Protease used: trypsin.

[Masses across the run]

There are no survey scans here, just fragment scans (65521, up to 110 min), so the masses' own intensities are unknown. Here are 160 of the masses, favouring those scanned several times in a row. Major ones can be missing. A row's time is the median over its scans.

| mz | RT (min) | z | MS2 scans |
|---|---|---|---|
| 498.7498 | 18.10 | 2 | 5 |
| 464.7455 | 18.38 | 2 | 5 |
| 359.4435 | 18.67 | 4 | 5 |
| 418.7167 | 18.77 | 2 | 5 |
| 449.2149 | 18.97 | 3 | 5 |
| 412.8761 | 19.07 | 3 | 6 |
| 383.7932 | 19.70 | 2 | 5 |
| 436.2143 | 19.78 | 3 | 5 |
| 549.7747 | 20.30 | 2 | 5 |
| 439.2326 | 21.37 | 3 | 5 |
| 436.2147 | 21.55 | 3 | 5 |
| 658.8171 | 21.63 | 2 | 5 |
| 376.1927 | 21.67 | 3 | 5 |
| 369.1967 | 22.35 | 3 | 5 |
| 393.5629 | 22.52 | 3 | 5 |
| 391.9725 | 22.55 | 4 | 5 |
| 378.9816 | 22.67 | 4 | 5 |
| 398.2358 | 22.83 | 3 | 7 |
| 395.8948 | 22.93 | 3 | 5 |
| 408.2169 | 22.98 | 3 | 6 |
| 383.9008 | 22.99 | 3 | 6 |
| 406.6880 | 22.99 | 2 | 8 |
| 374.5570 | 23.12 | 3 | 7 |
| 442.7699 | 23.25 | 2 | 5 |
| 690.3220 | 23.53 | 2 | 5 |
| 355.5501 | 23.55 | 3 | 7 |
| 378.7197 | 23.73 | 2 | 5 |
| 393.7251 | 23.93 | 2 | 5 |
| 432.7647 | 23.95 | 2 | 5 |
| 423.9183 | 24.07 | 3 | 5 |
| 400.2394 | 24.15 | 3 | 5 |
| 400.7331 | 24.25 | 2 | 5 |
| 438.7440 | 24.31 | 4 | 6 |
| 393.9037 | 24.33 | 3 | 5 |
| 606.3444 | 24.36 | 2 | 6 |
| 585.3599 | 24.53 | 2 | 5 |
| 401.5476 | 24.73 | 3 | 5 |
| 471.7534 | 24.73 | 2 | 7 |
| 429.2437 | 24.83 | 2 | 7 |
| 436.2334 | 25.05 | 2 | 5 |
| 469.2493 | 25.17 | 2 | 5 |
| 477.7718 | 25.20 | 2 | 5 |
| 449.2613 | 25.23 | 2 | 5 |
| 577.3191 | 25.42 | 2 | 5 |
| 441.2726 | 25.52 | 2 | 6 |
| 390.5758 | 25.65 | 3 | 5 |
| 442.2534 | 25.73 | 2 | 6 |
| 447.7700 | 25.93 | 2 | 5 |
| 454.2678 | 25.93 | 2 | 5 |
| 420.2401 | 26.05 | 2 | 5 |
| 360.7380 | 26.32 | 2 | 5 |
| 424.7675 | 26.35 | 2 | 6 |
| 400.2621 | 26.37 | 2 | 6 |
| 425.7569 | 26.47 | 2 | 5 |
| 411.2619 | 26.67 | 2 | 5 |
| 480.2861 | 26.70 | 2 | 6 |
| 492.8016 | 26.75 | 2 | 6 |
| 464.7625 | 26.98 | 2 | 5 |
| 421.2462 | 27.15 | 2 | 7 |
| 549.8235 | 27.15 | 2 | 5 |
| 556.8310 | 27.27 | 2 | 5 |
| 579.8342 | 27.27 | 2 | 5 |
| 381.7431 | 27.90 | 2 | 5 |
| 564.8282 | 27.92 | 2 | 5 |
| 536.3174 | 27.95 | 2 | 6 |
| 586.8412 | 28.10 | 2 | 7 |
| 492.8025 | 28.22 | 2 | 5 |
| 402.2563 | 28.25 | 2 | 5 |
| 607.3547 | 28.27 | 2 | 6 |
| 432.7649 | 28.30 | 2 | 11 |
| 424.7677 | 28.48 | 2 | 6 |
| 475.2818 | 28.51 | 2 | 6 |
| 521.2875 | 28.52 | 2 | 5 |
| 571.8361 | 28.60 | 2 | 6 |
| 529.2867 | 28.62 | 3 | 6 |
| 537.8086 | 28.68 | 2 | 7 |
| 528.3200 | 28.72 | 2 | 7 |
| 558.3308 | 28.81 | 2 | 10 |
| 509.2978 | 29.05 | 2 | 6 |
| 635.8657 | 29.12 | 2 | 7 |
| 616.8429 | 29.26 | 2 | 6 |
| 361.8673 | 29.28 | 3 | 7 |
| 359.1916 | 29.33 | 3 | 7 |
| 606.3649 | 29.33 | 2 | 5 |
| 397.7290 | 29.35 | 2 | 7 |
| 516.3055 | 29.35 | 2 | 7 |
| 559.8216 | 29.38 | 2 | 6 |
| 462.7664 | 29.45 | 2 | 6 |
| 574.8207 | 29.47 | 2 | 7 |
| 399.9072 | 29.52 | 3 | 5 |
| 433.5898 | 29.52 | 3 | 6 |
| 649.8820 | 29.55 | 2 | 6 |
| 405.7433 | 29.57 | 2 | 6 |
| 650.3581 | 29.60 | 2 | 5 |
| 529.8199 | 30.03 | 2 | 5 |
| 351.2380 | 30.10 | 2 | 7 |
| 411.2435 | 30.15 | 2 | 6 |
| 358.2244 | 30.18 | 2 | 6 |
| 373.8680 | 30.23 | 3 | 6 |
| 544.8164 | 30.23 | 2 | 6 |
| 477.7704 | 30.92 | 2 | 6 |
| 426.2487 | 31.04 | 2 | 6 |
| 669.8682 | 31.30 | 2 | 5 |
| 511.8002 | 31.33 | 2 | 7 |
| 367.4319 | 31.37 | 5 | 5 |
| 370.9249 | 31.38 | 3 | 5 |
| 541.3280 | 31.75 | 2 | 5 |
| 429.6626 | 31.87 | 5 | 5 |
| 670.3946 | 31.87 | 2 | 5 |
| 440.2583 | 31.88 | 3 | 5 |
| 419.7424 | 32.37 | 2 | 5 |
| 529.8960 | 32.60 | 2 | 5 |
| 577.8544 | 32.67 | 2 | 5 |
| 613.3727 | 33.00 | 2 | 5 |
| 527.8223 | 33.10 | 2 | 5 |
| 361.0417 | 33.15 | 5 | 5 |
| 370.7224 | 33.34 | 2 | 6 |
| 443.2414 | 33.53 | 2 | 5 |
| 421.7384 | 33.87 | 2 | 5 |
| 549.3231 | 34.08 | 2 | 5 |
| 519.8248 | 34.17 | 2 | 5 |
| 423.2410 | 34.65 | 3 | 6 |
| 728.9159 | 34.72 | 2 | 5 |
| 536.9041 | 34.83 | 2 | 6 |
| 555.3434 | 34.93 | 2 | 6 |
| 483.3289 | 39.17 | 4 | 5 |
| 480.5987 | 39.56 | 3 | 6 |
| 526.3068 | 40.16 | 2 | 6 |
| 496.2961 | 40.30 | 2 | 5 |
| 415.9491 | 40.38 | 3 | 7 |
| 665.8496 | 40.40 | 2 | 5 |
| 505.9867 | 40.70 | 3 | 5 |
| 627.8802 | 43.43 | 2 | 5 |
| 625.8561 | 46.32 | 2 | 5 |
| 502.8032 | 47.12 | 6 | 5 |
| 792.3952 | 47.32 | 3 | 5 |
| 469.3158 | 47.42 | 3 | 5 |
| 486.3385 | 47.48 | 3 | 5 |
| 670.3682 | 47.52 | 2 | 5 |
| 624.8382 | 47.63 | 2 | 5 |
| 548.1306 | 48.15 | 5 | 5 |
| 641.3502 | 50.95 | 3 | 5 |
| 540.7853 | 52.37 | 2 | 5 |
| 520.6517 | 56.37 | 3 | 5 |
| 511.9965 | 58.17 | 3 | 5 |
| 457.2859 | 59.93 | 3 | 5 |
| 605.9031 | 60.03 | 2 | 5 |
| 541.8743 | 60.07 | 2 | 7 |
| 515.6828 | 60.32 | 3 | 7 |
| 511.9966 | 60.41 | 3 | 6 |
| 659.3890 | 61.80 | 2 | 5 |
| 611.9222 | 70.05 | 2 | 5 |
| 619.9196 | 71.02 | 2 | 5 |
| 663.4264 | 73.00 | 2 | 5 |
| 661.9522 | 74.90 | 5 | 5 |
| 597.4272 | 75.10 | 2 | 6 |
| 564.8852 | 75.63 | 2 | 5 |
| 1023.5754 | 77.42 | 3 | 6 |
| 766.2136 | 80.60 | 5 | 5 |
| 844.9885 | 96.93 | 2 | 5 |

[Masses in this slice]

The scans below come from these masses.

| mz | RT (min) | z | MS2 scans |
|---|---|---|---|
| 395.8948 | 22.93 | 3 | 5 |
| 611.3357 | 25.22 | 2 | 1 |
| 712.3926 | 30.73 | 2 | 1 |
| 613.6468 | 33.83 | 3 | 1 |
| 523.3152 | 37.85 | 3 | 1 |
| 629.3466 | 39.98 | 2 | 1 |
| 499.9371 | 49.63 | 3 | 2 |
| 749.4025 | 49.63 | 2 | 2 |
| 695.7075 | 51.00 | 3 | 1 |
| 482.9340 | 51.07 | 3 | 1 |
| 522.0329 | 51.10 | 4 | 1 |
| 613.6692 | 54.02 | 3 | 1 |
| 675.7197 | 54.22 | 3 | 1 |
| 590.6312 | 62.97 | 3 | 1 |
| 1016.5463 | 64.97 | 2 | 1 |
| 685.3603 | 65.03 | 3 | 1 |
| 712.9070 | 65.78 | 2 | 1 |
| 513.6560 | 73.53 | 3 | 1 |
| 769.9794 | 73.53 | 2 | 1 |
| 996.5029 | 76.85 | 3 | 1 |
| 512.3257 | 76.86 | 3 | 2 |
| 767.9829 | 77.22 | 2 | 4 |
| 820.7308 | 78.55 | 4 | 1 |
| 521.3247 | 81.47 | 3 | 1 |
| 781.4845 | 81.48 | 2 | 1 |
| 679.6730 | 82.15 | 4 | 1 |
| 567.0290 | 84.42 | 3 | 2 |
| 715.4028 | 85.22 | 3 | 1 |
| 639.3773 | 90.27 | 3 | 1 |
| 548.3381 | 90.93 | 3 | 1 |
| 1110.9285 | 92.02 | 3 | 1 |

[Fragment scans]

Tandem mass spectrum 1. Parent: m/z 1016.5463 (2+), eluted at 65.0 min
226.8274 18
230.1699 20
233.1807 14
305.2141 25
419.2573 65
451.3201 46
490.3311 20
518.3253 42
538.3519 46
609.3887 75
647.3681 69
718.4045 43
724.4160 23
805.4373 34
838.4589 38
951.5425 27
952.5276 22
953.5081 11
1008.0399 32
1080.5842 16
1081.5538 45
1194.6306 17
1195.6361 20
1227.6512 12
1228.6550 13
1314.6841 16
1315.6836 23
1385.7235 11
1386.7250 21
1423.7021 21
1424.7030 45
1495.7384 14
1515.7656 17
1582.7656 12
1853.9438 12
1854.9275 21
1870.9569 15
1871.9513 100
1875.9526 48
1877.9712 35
Peak annotations: 451.3201 is y1 +K[TMTpro], 538.3519 is y2 +S, 609.3887 is y3 +A, 724.4160 is y4 +D, 838.4589 is y5 +N, 951.5425 is y6 +L, 1080.5842 is y7 +E, 1227.6512 is y8 +F, 1314.6841 is y9 +S, 1385.7235 is y10 +A, 419.2573 is b1 +[TMTpro]-N, 518.3253 is b2 +V, 647.3681 is b3 +E, 718.4045 is b4 +A, 805.4373 is b5 +S, 1081.5538 is b7 +FE, 1194.6306 is b8 +L, 1423.7021 is b10 +ND, 490.3311 is a2, 1008.0399 is precursor-17^2, 305.2141 is whole tag, 1195.6361 is b8 isotope, 1228.6550 is y8 isotope, 1315.6836 is y9 isotope
Candidate: [TMTpro]-NVEASFELNDASK[TMTpro] (confidence 0.99)

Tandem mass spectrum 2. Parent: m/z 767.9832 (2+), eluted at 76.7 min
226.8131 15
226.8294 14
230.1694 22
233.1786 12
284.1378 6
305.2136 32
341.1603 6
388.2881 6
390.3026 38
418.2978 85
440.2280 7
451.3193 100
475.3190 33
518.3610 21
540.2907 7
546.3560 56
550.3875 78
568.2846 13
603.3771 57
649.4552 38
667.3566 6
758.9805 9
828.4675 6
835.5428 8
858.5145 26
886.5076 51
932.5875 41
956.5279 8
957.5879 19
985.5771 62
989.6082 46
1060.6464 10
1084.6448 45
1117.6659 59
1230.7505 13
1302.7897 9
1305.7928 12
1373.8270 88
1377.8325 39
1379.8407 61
Peak annotations: 451.3193 is y1 +K[TMTpro], 550.3875 is y2 +V, 649.4552 is y3 +V, 932.5875 is y5 +PW, 989.6082 is y6 +G, 1060.6464 is y7 +A, 1117.6659 is y8 +G, 418.2978 is b1 +[TMTpro]-I, 475.3190 is b2 +G, 546.3560 is b3 +A, 603.3771 is b4 +G, 886.5076 is b6 +PW, 985.5771 is b7 +V, 1084.6448 is b8 +V, 390.3026 is a1, 518.3610 is a3, 858.5145 is a6, 957.5879 is a7, 758.9805 is precursor-18^2, 284.1378 is int PW, 341.1603 is int GPW, 440.2280 is int GPWV, 305.2136 is whole tag
Candidate: [TMTpro]-IGAGPWVVK[TMTpro] (confidence 0.99)

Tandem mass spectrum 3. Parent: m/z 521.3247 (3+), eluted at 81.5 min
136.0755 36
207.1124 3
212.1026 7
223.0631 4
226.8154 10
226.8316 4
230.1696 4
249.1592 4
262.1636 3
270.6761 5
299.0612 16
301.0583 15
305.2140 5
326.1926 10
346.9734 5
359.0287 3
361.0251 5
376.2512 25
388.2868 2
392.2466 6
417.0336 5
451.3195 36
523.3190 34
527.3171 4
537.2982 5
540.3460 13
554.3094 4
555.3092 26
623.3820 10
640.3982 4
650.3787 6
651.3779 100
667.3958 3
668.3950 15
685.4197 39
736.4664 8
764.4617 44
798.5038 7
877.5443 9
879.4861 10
Peak annotations: 451.3195 is y1 +K[TMTpro], 685.4197 is y3 +YA, 798.5038 is y4 +L, 376.2512 is b1 +[TMTpro]-A, 523.3190 is b2 +F, 651.3779 is b3 +Q, 764.4617 is b4 +I, 877.5443 is b5 +L, 668.3950 is y3-17, 623.3820 is a3, 736.4664 is a4, 136.0755 is immonium Y, 305.2140 is whole tag
Candidate: [TMTpro]-AFQILYAK[TMTpro] (confidence 0.99)

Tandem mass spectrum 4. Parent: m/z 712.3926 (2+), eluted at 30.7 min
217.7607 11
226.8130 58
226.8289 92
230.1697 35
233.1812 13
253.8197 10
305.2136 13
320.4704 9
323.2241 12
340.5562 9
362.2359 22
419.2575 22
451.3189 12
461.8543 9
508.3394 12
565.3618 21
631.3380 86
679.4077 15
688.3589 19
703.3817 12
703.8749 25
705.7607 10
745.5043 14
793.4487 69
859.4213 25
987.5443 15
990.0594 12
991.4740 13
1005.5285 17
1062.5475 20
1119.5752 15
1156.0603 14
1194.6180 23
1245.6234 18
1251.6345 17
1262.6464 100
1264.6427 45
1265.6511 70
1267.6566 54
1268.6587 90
Peak annotations: 451.3189 is y1 +K[TMTpro], 508.3394 is y2 +G, 565.3618 is y3 +G, 679.4077 is y4 +N, 793.4487 is y6 +GG, 1005.5285 is y8 +PD, 1062.5475 is y9 +G, 362.2359 is b1 +[TMTpro]-G, 419.2575 is b2 +G, 631.3380 is b4 +PD, 688.3589 is b5 +G, 859.4213 is b7 +GN, 703.3817 is precursor-18^2, 703.8749 is precursor-17^2, 305.2136 is whole tag
Candidate: [TMTpro]-GGPDGGNGGK[TMTpro] (confidence 0.99)

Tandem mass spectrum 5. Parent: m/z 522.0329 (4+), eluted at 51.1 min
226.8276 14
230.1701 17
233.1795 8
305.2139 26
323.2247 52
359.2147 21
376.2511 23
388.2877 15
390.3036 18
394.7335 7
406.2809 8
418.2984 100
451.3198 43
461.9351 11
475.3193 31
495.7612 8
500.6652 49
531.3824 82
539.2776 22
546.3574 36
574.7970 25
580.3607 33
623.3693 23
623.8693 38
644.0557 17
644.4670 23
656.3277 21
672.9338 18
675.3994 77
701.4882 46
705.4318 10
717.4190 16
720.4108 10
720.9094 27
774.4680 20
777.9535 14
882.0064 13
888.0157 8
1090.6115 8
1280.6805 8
Peak annotations: 451.3198 is y1 +K[TMTpro], 580.3607 is y2 +E, 717.4190 is y3 +H, 359.2147 is y3^2, 394.7335 is y4^2 +A, 495.7612 is y6^2 +SD, 539.2776 is y7^2 +S, 574.7970 is y8^2 +A, 656.3277 is y9^2 +Y, 376.2511 is b1 +[TMTpro]-A, 475.3193 is b2 +V, 546.3574 is b3 +A, 675.3994 is b4 +E, 774.4680 is b5 +V, 305.2139 is whole tag
Candidate: [TMTpro]-AVAEVYASSDAHEK[TMTpro] (confidence 0.99)

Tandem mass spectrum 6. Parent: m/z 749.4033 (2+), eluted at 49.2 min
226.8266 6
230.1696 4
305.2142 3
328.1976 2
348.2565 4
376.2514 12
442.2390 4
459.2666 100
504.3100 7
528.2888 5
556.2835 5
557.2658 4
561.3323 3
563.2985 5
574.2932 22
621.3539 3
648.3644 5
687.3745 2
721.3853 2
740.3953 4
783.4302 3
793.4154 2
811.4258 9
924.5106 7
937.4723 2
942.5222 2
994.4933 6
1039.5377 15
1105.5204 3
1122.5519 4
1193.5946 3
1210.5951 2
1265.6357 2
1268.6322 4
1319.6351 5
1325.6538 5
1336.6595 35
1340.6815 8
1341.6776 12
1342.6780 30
Peak annotations: 459.2666 is y5, 574.2932 is y6 +N[Deamidated], 687.3745 is y7 +L, 937.4723 is y9 +SY, 994.4933 is y10 +G, 1122.5519 is y11 +Q, 376.2514 is b1 +[TMTpro]-A, 504.3100 is b2 +Q, 561.3323 is b3 +G, 648.3644 is b4 +S, 811.4258 is b5 +Y, 924.5106 is b6 +L, 1039.5377 is b7 +N[Deamidated], 1210.5951 is b10 +GGG, 328.1976 is y3-17, 442.2390 is y5-17, 557.2658 is y6-17, 1105.5204 is y11-17, 793.4154 is b5-18, 348.2565 is a1, 783.4302 is a5, 740.3953 is precursor-18^2, 305.2142 is whole tag
Candidate: [TMTpro]-AQGSYLN[Deamidated]GGGLR (confidence 0.99)

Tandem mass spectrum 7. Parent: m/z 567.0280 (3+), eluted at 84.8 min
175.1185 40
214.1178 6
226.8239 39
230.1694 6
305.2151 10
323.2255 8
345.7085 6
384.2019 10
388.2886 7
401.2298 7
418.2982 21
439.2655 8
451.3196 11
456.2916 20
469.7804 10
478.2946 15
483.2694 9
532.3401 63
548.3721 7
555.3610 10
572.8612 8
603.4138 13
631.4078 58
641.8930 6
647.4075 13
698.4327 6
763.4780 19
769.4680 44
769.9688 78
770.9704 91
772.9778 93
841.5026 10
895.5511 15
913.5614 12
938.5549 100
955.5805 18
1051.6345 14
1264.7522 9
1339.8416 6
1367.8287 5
Peak annotations: 175.1185 is y1 +R, 456.2916 is y4 +PAL, 555.3610 is y5 +V, 955.5805 is y8 +PFR, 478.2946 is y8^2, 418.2982 is b1 +[TMTpro]-L, 532.3401 is b2 +N, 631.4078 is b3 +V, 572.8612 is b7^2, 439.2655 is y4-17, 841.5026 is y7-17, 938.5549 is y8-17, 469.7804 is y8-17^2, 1051.6345 is y9-17, 1264.7522 is y11-17, 603.4138 is a3, 214.1178 is int NV, 401.2298 is int PFR, 305.2151 is whole tag
Candidate: [TMTpro]-LNVIPFRVPALR (confidence 0.98)

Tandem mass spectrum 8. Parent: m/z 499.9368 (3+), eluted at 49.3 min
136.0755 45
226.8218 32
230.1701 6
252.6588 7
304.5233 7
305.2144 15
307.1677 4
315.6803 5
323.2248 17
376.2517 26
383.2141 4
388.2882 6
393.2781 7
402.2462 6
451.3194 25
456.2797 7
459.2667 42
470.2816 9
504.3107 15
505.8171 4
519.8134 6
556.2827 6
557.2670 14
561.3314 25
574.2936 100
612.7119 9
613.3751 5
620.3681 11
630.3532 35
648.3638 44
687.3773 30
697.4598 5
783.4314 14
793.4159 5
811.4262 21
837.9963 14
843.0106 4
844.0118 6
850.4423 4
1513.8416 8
Same neutral mass as scan 6, at another charge and at about the same time. Shared peaks include that scan's b1, b2, b3, b4, b5, y5, y6 and y7.
Peak annotations: 402.2462 is y4, 459.2667 is y5 +G, 574.2936 is y6 +N[Deamidated], 687.3773 is y7 +L, 850.4423 is y8 +Y, 376.2517 is b1 +[TMTpro]-A, 504.3107 is b2 +Q, 561.3314 is b3 +G, 648.3638 is b4 +S, 811.4262 is b5 +Y, 557.2670 is y6-17, 630.3532 is b4-18, 793.4159 is b5-18, 620.3681 is a4, 783.4314 is a5, 136.0755 is immonium Y, 305.2144 is whole tag
Candidate: [TMTpro]-AQGSYLN[Deamidated]GGGLR (confidence 0.99)

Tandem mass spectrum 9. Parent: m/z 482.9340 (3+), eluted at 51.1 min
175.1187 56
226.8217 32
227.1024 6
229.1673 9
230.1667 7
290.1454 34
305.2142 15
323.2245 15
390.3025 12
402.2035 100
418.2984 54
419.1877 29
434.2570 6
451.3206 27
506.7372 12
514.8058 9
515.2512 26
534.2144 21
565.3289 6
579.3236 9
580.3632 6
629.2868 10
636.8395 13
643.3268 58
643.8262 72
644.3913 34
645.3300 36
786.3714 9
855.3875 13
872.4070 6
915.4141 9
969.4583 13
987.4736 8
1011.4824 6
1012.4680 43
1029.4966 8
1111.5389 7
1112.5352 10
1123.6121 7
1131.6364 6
Peak annotations: 175.1187 is y1 +R, 290.1454 is y2 +D, 419.1877 is y3 +E, 534.2144 is y4 +D, 402.2035 is y6^2 +LR, 1029.4966 is y8 +PE, 515.2512 is y8^2, 418.2984 is b1 +[TMTpro]-L, 644.3913 is b3 +PE, 514.8058 is b6^2 +LRD, 579.3236 is b7^2 +E, 636.8395 is b8^2 +D, 786.3714 is y6-17, 915.4141 is y7-17, 1011.4824 is y8-18, 1012.4680 is y8-17, 506.7372 is y8-17^2, 390.3025 is a1, 227.1024 is int PE, 305.2142 is whole tag
Candidate: [TMTpro]-LPELRDEDR (confidence 0.99)

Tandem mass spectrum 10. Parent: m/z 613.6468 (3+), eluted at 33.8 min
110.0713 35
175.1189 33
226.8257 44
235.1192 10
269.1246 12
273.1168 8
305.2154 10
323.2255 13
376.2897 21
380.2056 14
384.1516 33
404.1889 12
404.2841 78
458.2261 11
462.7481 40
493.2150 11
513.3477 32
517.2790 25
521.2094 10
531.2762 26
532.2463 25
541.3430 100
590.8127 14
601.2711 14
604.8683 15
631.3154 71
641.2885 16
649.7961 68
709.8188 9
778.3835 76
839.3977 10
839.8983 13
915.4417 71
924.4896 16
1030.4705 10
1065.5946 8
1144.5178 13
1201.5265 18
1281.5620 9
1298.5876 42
Peak annotations: 175.1189 is y1 +R, 404.1889 is y3 +ND, 532.2463 is y4 +Q, 631.3154 is y5 +V, 778.3835 is y6 +F, 915.4417 is y7 +H, 458.2261 is y7^2, 1030.4705 is y8 +D, 1144.5178 is y9 +N, 1201.5265 is y10 +G, 601.2711 is y10^2, 1298.5876 is y11 +P, 649.7961 is y11^2, 404.2841 is b1 +[TMTpro]-V, 541.3430 is b2 +H, 924.4896 is b6, 462.7481 is b6^2, 531.2762 is b7^2 +H, 273.1168 is y2-17, 1281.5620 is y11-17, 641.2885 is y11-17^2, 709.8188 is y12-17^2, 376.2897 is a1, 513.3477 is a2, 235.1192 is int HP, 269.1246 is int PGN, 384.1516 is int PGND, 521.2094 is int PGNDH, 110.0713 is immonium H, 305.2154 is whole tag
Candidate: [TMTpro]-VHPGNDHFVQNDR (confidence 0.99)

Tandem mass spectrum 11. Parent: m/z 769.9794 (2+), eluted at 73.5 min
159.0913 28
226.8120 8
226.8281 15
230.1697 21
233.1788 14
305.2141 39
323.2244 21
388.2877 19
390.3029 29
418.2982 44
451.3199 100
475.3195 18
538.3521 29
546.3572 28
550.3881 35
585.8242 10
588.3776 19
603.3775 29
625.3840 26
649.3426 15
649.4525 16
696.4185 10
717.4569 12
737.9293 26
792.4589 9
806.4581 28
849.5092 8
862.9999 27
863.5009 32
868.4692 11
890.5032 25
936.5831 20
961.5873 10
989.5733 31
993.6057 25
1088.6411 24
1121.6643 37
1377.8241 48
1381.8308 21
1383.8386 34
Relative to scan 2, this peptide measures about 3.99 Da heavier. The peaks in common include scan 2's b1, b2, b3, b4, y1, y2 and y3. Shifted by that mass: scan 2's b6 to 890.5032, b7 to 989.5733, b8 to 1088.6411, y5 to 936.5831, y6 to 993.6057.
Peak annotations: 451.3199 is y1 +K[TMTpro], 550.3881 is y2 +V, 649.4525 is y3 +V, 936.5831 is y5 +PW[Trp->Kynurenin], 993.6057 is y6 +G, 1121.6643 is y8 +GA, 418.2982 is b1 +[TMTpro]-I, 475.3195 is b2 +G, 546.3572 is b3 +A, 603.3775 is b4 +G, 890.5032 is b6 +PW[Trp->Kynurenin], 989.5733 is b7 +V, 1088.6411 is b8 +V, 390.3029 is a1, 159.0913 is immonium W, 305.2141 is whole tag
Candidate: [TMTpro]-IGAGPW[Trp->Kynurenin]VVK[TMTpro] (confidence 0.90)

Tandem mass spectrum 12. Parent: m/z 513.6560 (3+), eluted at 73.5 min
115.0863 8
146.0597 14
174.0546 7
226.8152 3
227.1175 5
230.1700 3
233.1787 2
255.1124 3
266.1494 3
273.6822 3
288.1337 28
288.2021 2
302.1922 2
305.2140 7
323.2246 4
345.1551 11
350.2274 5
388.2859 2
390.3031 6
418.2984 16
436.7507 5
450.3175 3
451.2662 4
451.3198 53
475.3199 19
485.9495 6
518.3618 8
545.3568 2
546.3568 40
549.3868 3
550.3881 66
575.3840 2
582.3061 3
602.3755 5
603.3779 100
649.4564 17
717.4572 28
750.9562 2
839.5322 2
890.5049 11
The same neutral mass as scan 11, at another charge and at about the same time. Shared peaks include scan 11's b1, b2, b3, b4, b6, y1, y2 and y3.
Peak annotations: 451.3198 is y1 +K[TMTpro], 550.3881 is y2 +V, 649.4564 is y3 +V, 839.5322 is y4 +W[Trp->Kynurenin], 418.2984 is b1 +[TMTpro]-I, 475.3199 is b2 +G, 546.3568 is b3 +A, 603.3779 is b4 +G, 890.5049 is b6 +PW[Trp->Kynurenin], 390.3031 is a1, 518.3618 is a3, 575.3840 is a4, 288.1337 is int PW[Trp->Kynurenin], 345.1551 is int GPW[Trp->Kynurenin], 305.2140 is whole tag
Candidate: [TMTpro]-IGAGPW[Trp->Kynurenin]VVK[TMTpro] (confidence 0.90)

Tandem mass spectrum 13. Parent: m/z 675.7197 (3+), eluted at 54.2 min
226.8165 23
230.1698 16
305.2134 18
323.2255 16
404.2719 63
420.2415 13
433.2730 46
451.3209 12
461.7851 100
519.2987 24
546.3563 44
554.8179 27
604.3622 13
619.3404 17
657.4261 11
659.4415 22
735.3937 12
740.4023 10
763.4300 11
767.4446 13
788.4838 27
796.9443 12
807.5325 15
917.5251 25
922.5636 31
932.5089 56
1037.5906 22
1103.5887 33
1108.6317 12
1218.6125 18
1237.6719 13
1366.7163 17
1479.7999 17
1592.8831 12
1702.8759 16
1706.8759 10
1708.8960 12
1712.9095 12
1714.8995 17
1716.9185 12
Peak annotations: 807.5325 is y4, 404.2719 is y4^2, 922.5636 is y5 +D, 461.7851 is y5^2, 1037.5906 is y6 +N[Deamidated], 519.2987 is y6^2, 1108.6317 is y7 +A, 554.8179 is y7^2, 1237.6719 is y8 +E, 619.3404 is y8^2, 1366.7163 is y9 +E, 1479.7999 is y10 +L, 740.4023 is y10^2, 1592.8831 is y11 +I, 796.9443 is y11^2, 433.2730 is b1 +[TMTpro]-Q, 546.3563 is b2 +I, 659.4415 is b3 +L, 788.4838 is b4 +E, 917.5251 is b5 +E, 1103.5887 is b7 +AN[Deamidated], 1218.6125 is b8 +D, 305.2134 is whole tag
Candidate: [TMTpro]-QILEEAN[Deamidated]DVTK[TMTpro]R (confidence 0.99)

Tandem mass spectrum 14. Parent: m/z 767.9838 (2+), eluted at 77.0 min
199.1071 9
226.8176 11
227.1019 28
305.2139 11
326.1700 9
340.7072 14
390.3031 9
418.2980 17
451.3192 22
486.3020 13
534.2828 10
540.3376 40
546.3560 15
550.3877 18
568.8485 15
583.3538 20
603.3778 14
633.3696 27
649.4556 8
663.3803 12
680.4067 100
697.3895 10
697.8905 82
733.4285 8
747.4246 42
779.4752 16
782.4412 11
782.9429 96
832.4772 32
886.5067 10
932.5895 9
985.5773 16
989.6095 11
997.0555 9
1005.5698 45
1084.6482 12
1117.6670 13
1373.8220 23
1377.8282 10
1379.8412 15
Same precursor as scan 2 and at about the same time. Recurring here: that scan's b7, b8, y1, y2, y3, y5, y6 and y8.
Peak annotations: 451.3192 is y1 +K[TMTpro], 550.3877 is y2 +V, 649.4556 is y3 +V, 932.5895 is y5 +PW, 989.6095 is y6 +G, 1117.6670 is y8 +GA, 418.2980 is b1 +[TMTpro]-I, 546.3560 is b3 +GA, 603.3778 is b4 +G, 886.5067 is b6 +PW, 985.5773 is b7 +V, 1084.6482 is b8 +V, 390.3031 is a1, 305.2139 is whole tag
Candidate: [TMTpro]-IGAGPWVVK[TMTpro] (confidence 0.99)

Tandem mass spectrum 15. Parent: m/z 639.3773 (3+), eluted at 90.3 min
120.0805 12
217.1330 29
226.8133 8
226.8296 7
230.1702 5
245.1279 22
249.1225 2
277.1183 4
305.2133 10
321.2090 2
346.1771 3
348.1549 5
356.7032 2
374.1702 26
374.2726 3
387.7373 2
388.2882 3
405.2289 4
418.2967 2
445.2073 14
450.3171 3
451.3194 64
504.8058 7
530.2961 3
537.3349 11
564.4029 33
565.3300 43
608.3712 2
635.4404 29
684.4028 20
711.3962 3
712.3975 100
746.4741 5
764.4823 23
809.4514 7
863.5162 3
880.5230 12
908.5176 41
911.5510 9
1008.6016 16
Peak annotations: 451.3194 is y1 +K[TMTpro], 564.4029 is y2 +L, 635.4404 is y3 +A, 764.4823 is y4 +E, 911.5510 is y5 +F, 1008.6016 is y6 +P, 504.8058 is y6^2, 565.3300 is b2 +[TMTpro]-PY, 712.3975 is b3 +F, 809.4514 is b4 +P, 908.5176 is b5 +V, 746.4741 is y4-18, 374.2726 is a1, 537.3349 is a2, 684.4028 is a3, 880.5230 is a5, 217.1330 is int FP-28, 245.1279 is int FP, 249.1225 is int FE-28, 277.1183 is int FE, 348.1549 is int FEA, 374.1702 is int PFE, 445.2073 is int PFEA, 120.0805 is immonium F, 305.2133 is whole tag
Candidate: [TMTpro]-PYFPVPFEALK[TMTpro] (confidence 0.99)

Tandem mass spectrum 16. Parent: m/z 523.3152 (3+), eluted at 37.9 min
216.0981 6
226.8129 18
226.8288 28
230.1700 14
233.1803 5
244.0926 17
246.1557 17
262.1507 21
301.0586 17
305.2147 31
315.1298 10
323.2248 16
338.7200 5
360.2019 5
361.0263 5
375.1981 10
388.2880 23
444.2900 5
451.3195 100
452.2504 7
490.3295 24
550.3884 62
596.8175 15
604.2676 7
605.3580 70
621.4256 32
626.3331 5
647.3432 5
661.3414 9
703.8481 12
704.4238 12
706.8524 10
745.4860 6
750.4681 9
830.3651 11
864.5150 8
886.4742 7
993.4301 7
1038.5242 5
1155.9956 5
Peak annotations: 451.3195 is y1 +K[TMTpro], 550.3884 is y2 +V, 621.4256 is y3 +A, 750.4681 is y4 +E, 864.5150 is y5 +N, 490.3295 is b2 +GK[TMTpro], 605.3580 is b3 +D, 704.4238 is b4 +V, 216.0981 is int NE-28, 244.0926 is int NE, 315.1298 is int NEA, 305.2147 is whole tag
Candidate: GK[TMTpro]DVNEAVK[TMTpro] (confidence 0.99)

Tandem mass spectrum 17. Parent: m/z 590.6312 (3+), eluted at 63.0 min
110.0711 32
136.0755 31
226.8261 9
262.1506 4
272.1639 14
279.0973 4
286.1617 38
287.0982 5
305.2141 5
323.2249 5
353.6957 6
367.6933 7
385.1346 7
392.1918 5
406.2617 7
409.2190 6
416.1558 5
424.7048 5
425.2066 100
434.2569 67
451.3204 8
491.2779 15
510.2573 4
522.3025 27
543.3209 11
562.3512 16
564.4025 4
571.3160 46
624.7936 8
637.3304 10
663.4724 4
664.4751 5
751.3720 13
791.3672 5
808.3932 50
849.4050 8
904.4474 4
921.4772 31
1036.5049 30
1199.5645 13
Peak annotations: 262.1506 is y2 +SR, 409.2190 is y3 +F, 522.3025 is y4 +L, 637.3304 is y5 +D, 751.3720 is y6 +N, 808.3932 is y7 +G, 921.4772 is y8 +L, 1036.5049 is y9 +D, 1199.5645 is y10 +Y, 434.2569 is b1 +[TMTpro]-E, 571.3160 is b2 +H, 286.1617 is b2^2, 367.6933 is b3^2 +Y, 849.4050 is b4 +D, 425.2066 is b4^2, 510.2573 is b6^2 +LG, 624.7936 is b8^2 +ND, 392.1918 is y3-17, 791.3672 is y7-17, 904.4474 is y8-17, 406.2617 is a1, 543.3209 is a2, 279.0973 is int YD, 287.0982 is int GND, 416.1558 is int HYD, 110.0711 is immonium H, 136.0755 is immonium Y, 305.2141 is whole tag
Candidate: [TMTpro]-EHYDLGNDLFSR (confidence 0.99)

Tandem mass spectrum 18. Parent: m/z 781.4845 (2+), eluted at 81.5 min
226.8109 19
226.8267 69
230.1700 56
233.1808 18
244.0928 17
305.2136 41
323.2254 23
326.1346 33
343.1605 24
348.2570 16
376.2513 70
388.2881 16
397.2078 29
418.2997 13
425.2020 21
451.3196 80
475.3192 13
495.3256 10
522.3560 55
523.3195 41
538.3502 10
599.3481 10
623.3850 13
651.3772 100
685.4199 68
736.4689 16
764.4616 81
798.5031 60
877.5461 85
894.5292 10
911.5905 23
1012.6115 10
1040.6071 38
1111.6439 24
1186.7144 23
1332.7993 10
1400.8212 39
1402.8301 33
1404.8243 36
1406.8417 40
Same neutral mass as scan 3, at another charge and at about the same time. The peaks in common include that scan's b1, b2, b3, b4, b5, y1, y3 and y4.
Peak annotations: 451.3196 is y1 +K[TMTpro], 522.3560 is y2 +A, 685.4199 is y3 +Y, 798.5031 is y4 +L, 911.5905 is y5 +I, 1186.7144 is y7 +FQ, 376.2513 is b1 +[TMTpro]-A, 523.3195 is b2 +F, 651.3772 is b3 +Q, 764.4616 is b4 +I, 877.5461 is b5 +L, 1040.6071 is b6 +Y, 1111.6439 is b7 +A, 348.2570 is a1, 495.3256 is a2, 623.3850 is a3, 736.4689 is a4, 1012.6115 is a6, 305.2136 is whole tag
Candidate: [TMTpro]-AFQILYAK[TMTpro] (confidence 0.99)

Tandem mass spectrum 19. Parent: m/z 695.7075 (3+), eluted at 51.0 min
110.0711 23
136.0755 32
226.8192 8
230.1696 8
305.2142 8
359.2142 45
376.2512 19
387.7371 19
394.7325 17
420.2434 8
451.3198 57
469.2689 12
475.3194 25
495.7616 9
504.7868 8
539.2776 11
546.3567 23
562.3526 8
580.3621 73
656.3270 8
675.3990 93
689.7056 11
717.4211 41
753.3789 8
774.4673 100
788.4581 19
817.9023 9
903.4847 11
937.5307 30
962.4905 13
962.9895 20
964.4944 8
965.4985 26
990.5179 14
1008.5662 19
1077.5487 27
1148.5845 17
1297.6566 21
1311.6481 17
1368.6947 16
Same neutral mass as scan 5, in a different charge state and at about the same time. The peaks in common include scan 5's y1, y2, y3, y3^2, y4^2, y6^2, y7^2 and y9^2.
Peak annotations: 451.3198 is y1 +K[TMTpro], 580.3621 is y2 +E, 717.4211 is y3 +H, 359.2142 is y3^2, 788.4581 is y4 +A, 394.7325 is y4^2, 903.4847 is y5 +D, 990.5179 is y6 +S, 495.7616 is y6^2, 1077.5487 is y7 +S, 539.2776 is y7^2, 1148.5845 is y8 +A, 1311.6481 is y9 +Y, 656.3270 is y9^2, 376.2512 is b1 +[TMTpro]-A, 475.3194 is b2 +V, 546.3567 is b3 +A, 675.3990 is b4 +E, 774.4673 is b5 +V, 937.5307 is b6 +Y, 1008.5662 is b7 +A, 1297.6566 is b10 +SSD, 1368.6947 is b11 +A, 753.3789 is b12^2 +H, 817.9023 is b13^2 +E, 562.3526 is y2-18, 689.7056 is precursor-18^3, 110.0711 is immonium H, 136.0755 is immonium Y, 305.2142 is whole tag
Candidate: [TMTpro]-AVAEVYASSDAHEK[TMTpro] (confidence 0.99)

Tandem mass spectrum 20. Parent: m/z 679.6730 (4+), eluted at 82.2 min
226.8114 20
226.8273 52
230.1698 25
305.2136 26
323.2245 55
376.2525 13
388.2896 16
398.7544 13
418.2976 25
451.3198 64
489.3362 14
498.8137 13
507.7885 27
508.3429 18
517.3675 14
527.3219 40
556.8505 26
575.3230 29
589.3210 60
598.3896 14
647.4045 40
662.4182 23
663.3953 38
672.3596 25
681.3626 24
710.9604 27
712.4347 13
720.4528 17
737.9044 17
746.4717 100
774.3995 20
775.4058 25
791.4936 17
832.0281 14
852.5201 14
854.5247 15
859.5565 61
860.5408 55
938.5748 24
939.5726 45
Peak annotations: 451.3198 is y1 +K[TMTpro], 508.3429 is y2 +G, 710.9604 is y8^2, 832.0281 is y10^2 +LE, 860.5408 is y11^2 +G, 376.2525 is b1 +[TMTpro]-A, 489.3362 is b2 +I, 647.4045 is b4 +SA, 746.4717 is b5 +V, 859.5565 is b6 +I, 498.8137 is b7^2 +H, 527.3219 is b8^2 +G, 305.2136 is whole tag
Candidate: [TMTpro]-AISAVIHGLEGPIK[TMTpro]VNGK[TMTpro] (confidence 0.99)

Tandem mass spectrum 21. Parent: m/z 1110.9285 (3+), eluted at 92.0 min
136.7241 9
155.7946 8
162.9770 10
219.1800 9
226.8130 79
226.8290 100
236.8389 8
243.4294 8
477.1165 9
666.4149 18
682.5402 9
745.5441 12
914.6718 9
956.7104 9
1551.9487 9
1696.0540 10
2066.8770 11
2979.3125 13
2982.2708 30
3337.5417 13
Peak annotations: -
Candidate: no confident match

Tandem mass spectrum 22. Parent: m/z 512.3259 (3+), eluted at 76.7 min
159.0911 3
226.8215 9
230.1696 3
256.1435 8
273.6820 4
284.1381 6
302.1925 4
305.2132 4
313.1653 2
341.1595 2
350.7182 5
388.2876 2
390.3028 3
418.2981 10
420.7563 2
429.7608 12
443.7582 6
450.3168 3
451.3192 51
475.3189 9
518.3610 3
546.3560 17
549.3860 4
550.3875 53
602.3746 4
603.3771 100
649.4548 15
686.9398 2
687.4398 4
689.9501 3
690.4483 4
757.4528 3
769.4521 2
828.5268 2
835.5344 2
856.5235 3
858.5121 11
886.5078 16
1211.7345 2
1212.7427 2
The same neutral mass as scan 14, in a different charge state and at about the same time. The peaks in common include scan 14's b1, b3, b4, b6, y1, y2 and y3.
Peak annotations: 451.3192 is y1 +K[TMTpro], 550.3875 is y2 +V, 649.4548 is y3 +V, 835.5344 is y4 +W, 418.2981 is b1 +[TMTpro]-I, 475.3189 is b2 +G, 546.3560 is b3 +A, 603.3771 is b4 +G, 886.5078 is b6 +PW, 390.3028 is a1, 518.3610 is a3, 858.5121 is a6, 256.1435 is int PW-28, 284.1381 is int PW, 341.1595 is int GPW, 159.0911 is immonium W, 305.2132 is whole tag
Candidate: [TMTpro]-IGAGPWVVK[TMTpro] (confidence 0.99)

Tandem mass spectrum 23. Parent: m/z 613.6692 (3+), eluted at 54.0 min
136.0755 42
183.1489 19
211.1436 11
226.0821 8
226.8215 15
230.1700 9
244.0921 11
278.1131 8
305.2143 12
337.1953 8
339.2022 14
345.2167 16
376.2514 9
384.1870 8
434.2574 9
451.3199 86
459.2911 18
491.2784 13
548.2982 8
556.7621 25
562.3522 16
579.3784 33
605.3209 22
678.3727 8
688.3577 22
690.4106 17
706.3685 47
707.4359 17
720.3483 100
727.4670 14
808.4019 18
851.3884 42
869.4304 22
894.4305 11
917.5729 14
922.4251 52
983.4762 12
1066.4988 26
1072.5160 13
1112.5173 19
Peak annotations: 451.3199 is y1 +K[TMTpro], 579.3784 is y2 +Q, 707.4359 is y3 +Q, 917.5729 is y5 +PL, 459.2911 is y5^2, 376.2514 is b1 +[TMTpro]-A, 491.2784 is b2 +D, 605.3209 is b3 +N, 720.3483 is b4 +D, 851.3884 is b5 +M, 922.4251 is b6 +A, 562.3522 is y2-17, 690.4106 is y3-17, 894.4305 is a6, 183.1489 is int PL-28, 211.1436 is int PL, 339.2022 is int PLQ, 305.2143 is whole tag
Candidate: [TMTpro]-ADNDMAPLQQK[TMTpro] (confidence 0.99)

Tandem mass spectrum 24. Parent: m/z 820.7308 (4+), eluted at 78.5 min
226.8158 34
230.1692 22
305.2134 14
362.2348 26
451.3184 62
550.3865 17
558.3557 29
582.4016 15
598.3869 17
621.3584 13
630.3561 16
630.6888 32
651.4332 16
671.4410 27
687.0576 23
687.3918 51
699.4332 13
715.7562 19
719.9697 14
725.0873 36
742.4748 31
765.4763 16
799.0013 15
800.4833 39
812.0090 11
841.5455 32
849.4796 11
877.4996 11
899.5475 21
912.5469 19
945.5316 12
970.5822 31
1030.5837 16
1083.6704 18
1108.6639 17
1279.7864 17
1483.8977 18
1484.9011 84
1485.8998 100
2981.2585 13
Peak annotations: 451.3184 is y1 +K[TMTpro], 550.3865 is y2 +V, 651.4332 is y3 +T, 765.4763 is y4 +N, 912.5469 is y5 +F, 1108.6639 is y7 +PV, 849.4796 is b6, 630.3561 is b14^3, 687.0576 is b16^3 +IG, 305.2134 is whole tag, 630.6888 is b14^3 isotope, 687.3918 is b16^3 isotope
Candidate: [TMTpro]-MVGGVTPGK[TMTpro]GGTTHIGLPVFNTVK[TMTpro] (confidence 0.90)

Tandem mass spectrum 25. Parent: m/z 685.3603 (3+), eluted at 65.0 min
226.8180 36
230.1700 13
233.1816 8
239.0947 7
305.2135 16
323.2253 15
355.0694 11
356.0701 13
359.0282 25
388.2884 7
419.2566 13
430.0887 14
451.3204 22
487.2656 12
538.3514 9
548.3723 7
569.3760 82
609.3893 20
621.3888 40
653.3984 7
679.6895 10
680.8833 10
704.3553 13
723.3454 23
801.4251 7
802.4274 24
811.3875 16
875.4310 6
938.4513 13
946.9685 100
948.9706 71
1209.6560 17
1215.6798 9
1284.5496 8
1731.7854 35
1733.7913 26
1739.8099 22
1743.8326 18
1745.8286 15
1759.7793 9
Peak annotations: 451.3204 is y1 +K[TMTpro], 538.3514 is y2 +S, 609.3893 is y3 +A, 487.2656 is y6^2 +LND[Cation:Na], 704.3553 is y10^2, 419.2566 is b1 +[TMTpro]-N, 679.6895 is precursor-17^3, 305.2135 is whole tag
Candidate: [TMTpro]-NVEASFELNDASK[TMTpro], carrying a sodium ion in place of a proton (+21.982 Da) at an undetermined site (confidence 0.40)

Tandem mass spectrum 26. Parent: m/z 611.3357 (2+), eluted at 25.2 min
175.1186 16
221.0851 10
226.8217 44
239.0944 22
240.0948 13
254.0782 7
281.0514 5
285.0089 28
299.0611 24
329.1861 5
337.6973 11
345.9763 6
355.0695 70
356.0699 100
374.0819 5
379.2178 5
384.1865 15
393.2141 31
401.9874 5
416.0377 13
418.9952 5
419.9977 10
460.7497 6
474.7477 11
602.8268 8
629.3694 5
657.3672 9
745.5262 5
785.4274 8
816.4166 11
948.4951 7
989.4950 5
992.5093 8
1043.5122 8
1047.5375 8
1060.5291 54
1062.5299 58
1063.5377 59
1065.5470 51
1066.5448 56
Peak annotations: 175.1186 is y1 +R, 816.4166 is y7, 657.3672 is b4, 329.1861 is b4^2, 785.4274 is b5 +Q, 393.2141 is b5^2, 948.4951 is b6 +Y, 474.7477 is b6^2, 1047.5375 is b7 +V, 629.3694 is a4, 602.8268 is precursor-17^2
Candidate: [TMTpro]-TGGHQYVR (confidence 0.60)

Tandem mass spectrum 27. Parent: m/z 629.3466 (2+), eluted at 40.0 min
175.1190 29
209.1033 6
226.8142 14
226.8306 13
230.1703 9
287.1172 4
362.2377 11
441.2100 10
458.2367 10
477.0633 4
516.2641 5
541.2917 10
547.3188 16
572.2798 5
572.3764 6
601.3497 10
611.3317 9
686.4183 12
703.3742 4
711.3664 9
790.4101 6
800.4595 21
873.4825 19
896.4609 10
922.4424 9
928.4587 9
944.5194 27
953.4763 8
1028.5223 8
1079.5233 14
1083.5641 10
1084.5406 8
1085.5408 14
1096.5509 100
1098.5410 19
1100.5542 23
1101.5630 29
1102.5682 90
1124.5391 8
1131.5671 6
Peak annotations: 175.1190 is y1 +R, 458.2367 is y4 +PAD, 572.2798 is y5 +N, 896.4609 is y8 +PLN, 362.2377 is b1 +[TMTpro]-G, 572.3764 is b3 +PL, 686.4183 is b4 +N, 800.4595 is b5 +N, 441.2100 is y4-17
Candidate: [TMTpro]-GPLNNPADR (confidence 0.99)

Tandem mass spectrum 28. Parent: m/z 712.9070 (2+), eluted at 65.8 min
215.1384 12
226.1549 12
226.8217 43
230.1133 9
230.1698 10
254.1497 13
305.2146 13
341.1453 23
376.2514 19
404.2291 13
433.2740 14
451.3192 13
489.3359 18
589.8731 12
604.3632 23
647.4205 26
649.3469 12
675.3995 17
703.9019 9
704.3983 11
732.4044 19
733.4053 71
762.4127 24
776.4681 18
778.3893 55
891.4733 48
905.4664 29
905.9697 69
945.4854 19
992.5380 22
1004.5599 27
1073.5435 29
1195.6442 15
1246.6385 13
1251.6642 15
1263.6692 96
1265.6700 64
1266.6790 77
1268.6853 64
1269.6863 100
Peak annotations: 647.4205 is y5, 776.4681 is y6 +E, 992.5380 is y8 +SE, 433.2740 is b1 +[TMTpro]-Q, 649.3469 is b3 +SE, 778.3893 is b4 +E, 891.4733 is b5 +I, 1004.5599 is b6 +I, 404.2291 is y3-17, 703.9019 is precursor-18^2, 704.3983 is precursor-17^2, 305.2146 is whole tag
Candidate: [TMTpro]-QSEEIIFVR (confidence 0.99)

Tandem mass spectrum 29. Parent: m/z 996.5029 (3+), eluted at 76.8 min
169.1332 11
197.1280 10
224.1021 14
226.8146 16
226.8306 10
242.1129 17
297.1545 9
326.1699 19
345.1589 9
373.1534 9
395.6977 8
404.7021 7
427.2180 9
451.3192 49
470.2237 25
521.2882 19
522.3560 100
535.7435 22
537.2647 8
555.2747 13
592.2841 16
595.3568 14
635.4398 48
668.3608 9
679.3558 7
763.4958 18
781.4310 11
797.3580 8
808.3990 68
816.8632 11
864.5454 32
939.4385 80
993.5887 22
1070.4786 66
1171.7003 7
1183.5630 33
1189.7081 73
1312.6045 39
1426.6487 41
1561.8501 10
Peak annotations: 451.3192 is y1 +K[TMTpro], 522.3560 is y2 +A, 635.4398 is y3 +I, 763.4958 is y4 +Q, 864.5454 is y5 +T, 993.5887 is y6 +E, 1189.7081 is y8 +PV, 595.3568 is y8^2, 1561.8501 is y12, 781.4310 is y12^2, 521.2882 is b2 +[TMTpro]-TD, 679.3558 is b4 +GT, 808.3990 is b5 +E, 939.4385 is b6 +M, 1070.4786 is b7 +M, 1183.5630 is b8 +L, 1312.6045 is b9 +E, 1426.6487 is b10 +N, 1171.7003 is y8-18, 169.1332 is int PV-28, 197.1280 is int PV, 224.1021 is int PSG-18, 242.1129 is int PSG, 326.1699 is int PVE, 373.1534 is int PSGM, 427.2180 is int PVET, 555.2747 is int PVETQ, 668.3608 is int PVETQI
Candidate: [TMTpro]-TDGTEMMLENPSGMPVETQIAK[TMTpro] (confidence 0.99)

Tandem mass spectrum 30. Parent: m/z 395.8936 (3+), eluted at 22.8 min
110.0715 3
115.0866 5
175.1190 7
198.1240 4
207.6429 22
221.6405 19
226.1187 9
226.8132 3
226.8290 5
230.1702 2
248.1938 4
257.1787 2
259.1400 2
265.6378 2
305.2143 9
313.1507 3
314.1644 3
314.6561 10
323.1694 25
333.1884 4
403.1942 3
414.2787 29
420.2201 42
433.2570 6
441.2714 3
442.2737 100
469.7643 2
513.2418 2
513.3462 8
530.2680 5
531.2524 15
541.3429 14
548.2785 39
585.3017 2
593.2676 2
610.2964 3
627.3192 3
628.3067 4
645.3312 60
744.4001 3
Peak annotations: 175.1190 is y1 +R, 333.1884 is y3 +GT, 420.2201 is y4 +S, 548.2785 is y5 +Q, 645.3312 is y6 +P, 323.1694 is y6^2, 744.4001 is y7 +V, 442.2737 is b1 +[TMTpro]-H, 221.6405 is b1^2, 541.3429 is b2 +V, 259.1400 is y2-17, 403.1942 is y4-17, 530.2680 is y5-18, 531.2524 is y5-17, 265.6378 is y5-18^2, 627.3192 is y6-18, 628.3067 is y6-17, 314.1644 is y6-18^2, 314.6561 is y6-17^2, 414.2787 is a1, 513.3462 is a2, 198.1240 is int PQ-28, 226.1187 is int PQ, 313.1507 is int PQS, 110.0715 is immonium H, 305.2143 is whole tag
Candidate: [TMTpro]-HVPQSGTR (confidence 0.99)

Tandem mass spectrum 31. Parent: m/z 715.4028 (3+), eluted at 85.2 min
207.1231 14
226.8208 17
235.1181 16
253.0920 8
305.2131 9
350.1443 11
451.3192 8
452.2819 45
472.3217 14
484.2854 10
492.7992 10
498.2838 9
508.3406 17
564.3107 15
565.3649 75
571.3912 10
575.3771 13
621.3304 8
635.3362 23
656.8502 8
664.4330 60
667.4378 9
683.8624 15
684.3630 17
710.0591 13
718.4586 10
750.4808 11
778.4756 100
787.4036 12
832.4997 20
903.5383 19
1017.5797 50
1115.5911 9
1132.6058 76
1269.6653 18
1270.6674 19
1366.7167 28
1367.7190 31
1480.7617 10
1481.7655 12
Peak annotations: 472.3217 is y4, 571.3912 is y5 +V, 718.4586 is y6 +F, 832.4997 is y7 +N, 903.5383 is y8 +A, 1017.5797 is y9 +N, 1132.6058 is y10 +D, 1269.6653 is y11 +H, 635.3362 is y11^2, 1366.7167 is y12 +P, 683.8624 is y12^2, 1480.7617 is y13 +N, 452.2819 is b1 +[TMTpro]-F, 565.3649 is b2 +L, 664.4330 is b3 +V, 778.4756 is b4 +N, 564.3107 is b7^2 +PHD, 621.3304 is b8^2 +N, 656.8502 is b9^2 +A, 787.4036 is b11^2 +NF, 498.2838 is b6-17^2, 750.4808 is a4, 207.1231 is int PH-28, 235.1181 is int PH, 253.0920 is int HD, 350.1443 is int PHD, 305.2131 is whole tag, 684.3630 is y12^2 isotope, 1270.6674 is y11 isotope, 1367.7190 is y12 isotope, 1481.7655 is y13 isotope
Candidate: [TMTpro]-FLVNPHDNANFVALLR (confidence 0.99)

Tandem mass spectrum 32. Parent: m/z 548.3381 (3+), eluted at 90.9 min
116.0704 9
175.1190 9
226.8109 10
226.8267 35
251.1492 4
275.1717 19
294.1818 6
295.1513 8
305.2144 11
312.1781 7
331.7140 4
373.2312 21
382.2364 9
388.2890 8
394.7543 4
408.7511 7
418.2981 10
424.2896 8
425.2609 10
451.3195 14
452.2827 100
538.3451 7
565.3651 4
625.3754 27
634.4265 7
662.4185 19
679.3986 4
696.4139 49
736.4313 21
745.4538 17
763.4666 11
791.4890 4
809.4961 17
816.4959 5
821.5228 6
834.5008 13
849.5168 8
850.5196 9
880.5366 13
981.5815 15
Peak annotations: 175.1190 is y1 +R, 312.1781 is y2 +H, 425.2609 is y3 +L, 538.3451 is y4 +I, 625.3754 is y5 +S, 696.4139 is y6 +A, 809.4961 is y7 +I, 880.5366 is y8 +A, 981.5815 is y9 +T, 452.2827 is b1 +[TMTpro]-F, 662.4185 is b3 +PI, 763.4666 is b4 +T, 834.5008 is b5 +A, 295.1513 is y2-17, 791.4890 is y7-18, 745.4538 is b4-18, 816.4959 is b5-18, 424.2896 is a1, 634.4265 is a3, 251.1492 is int LH, 305.2144 is whole tag
Candidate: [TMTpro]-FPITAIASILHR (confidence 0.99)

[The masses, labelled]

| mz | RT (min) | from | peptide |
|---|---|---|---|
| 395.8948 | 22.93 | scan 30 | [TMTpro]-HVPQSGTR |
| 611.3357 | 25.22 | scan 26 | [TMTpro]-TGGHQYVR (uncertain) |
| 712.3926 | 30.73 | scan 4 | [TMTpro]-GGPDGGNGGK[TMTpro] |
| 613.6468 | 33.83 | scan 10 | [TMTpro]-VHPGNDHFVQNDR |
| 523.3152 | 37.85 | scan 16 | GK[TMTpro]DVNEAVK[TMTpro] |
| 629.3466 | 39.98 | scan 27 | [TMTpro]-GPLNNPADR |
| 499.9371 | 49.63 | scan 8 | [TMTpro]-AQGSYLN[Deamidated]GGGLR |
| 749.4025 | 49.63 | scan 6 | [TMTpro]-AQGSYLN[Deamidated]GGGLR |
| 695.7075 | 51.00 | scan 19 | [TMTpro]-AVAEVYASSDAHEK[TMTpro] |
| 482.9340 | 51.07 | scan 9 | [TMTpro]-LPELRDEDR |
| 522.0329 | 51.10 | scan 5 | [TMTpro]-AVAEVYASSDAHEK[TMTpro] |
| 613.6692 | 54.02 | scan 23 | [TMTpro]-ADNDMAPLQQK[TMTpro] |
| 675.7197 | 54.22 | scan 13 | [TMTpro]-QILEEAN[Deamidated]DVTK[TMTpro]R |
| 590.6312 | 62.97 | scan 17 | [TMTpro]-EHYDLGNDLFSR |
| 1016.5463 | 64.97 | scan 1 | [TMTpro]-NVEASFELNDASK[TMTpro] |
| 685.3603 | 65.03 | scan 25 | [TMTpro]-NVEASFELNDASK[TMTpro] + a sodium ion in place of a proton (+21.982 Da) (site open) (only a guess) |
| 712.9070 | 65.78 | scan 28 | [TMTpro]-QSEEIIFVR |
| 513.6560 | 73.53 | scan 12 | [TMTpro]-IGAGPW[Trp->Kynurenin]VVK[TMTpro] |
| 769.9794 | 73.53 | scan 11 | [TMTpro]-IGAGPW[Trp->Kynurenin]VVK[TMTpro] |
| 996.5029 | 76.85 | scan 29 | [TMTpro]-TDGTEMMLENPSGMPVETQIAK[TMTpro] |
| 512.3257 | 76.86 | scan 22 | [TMTpro]-IGAGPWVVK[TMTpro] |
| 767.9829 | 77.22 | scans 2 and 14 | [TMTpro]-IGAGPWVVK[TMTpro] |
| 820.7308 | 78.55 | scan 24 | [TMTpro]-MVGGVTPGK[TMTpro]GGTTHIGLPVFNTVK[TMTpro] |
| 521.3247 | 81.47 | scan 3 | [TMTpro]-AFQILYAK[TMTpro] |
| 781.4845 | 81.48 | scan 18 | [TMTpro]-AFQILYAK[TMTpro] |
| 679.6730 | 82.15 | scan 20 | [TMTpro]-AISAVIHGLEGPIK[TMTpro]VNGK[TMTpro] |
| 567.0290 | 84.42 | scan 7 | [TMTpro]-LNVIPFRVPALR |
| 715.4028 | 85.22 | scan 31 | [TMTpro]-FLVNPHDNANFVALLR |
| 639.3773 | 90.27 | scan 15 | [TMTpro]-PYFPVPFEALK[TMTpro] |
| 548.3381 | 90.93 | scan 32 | [TMTpro]-FPITAIASILHR |
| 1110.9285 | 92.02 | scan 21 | no label |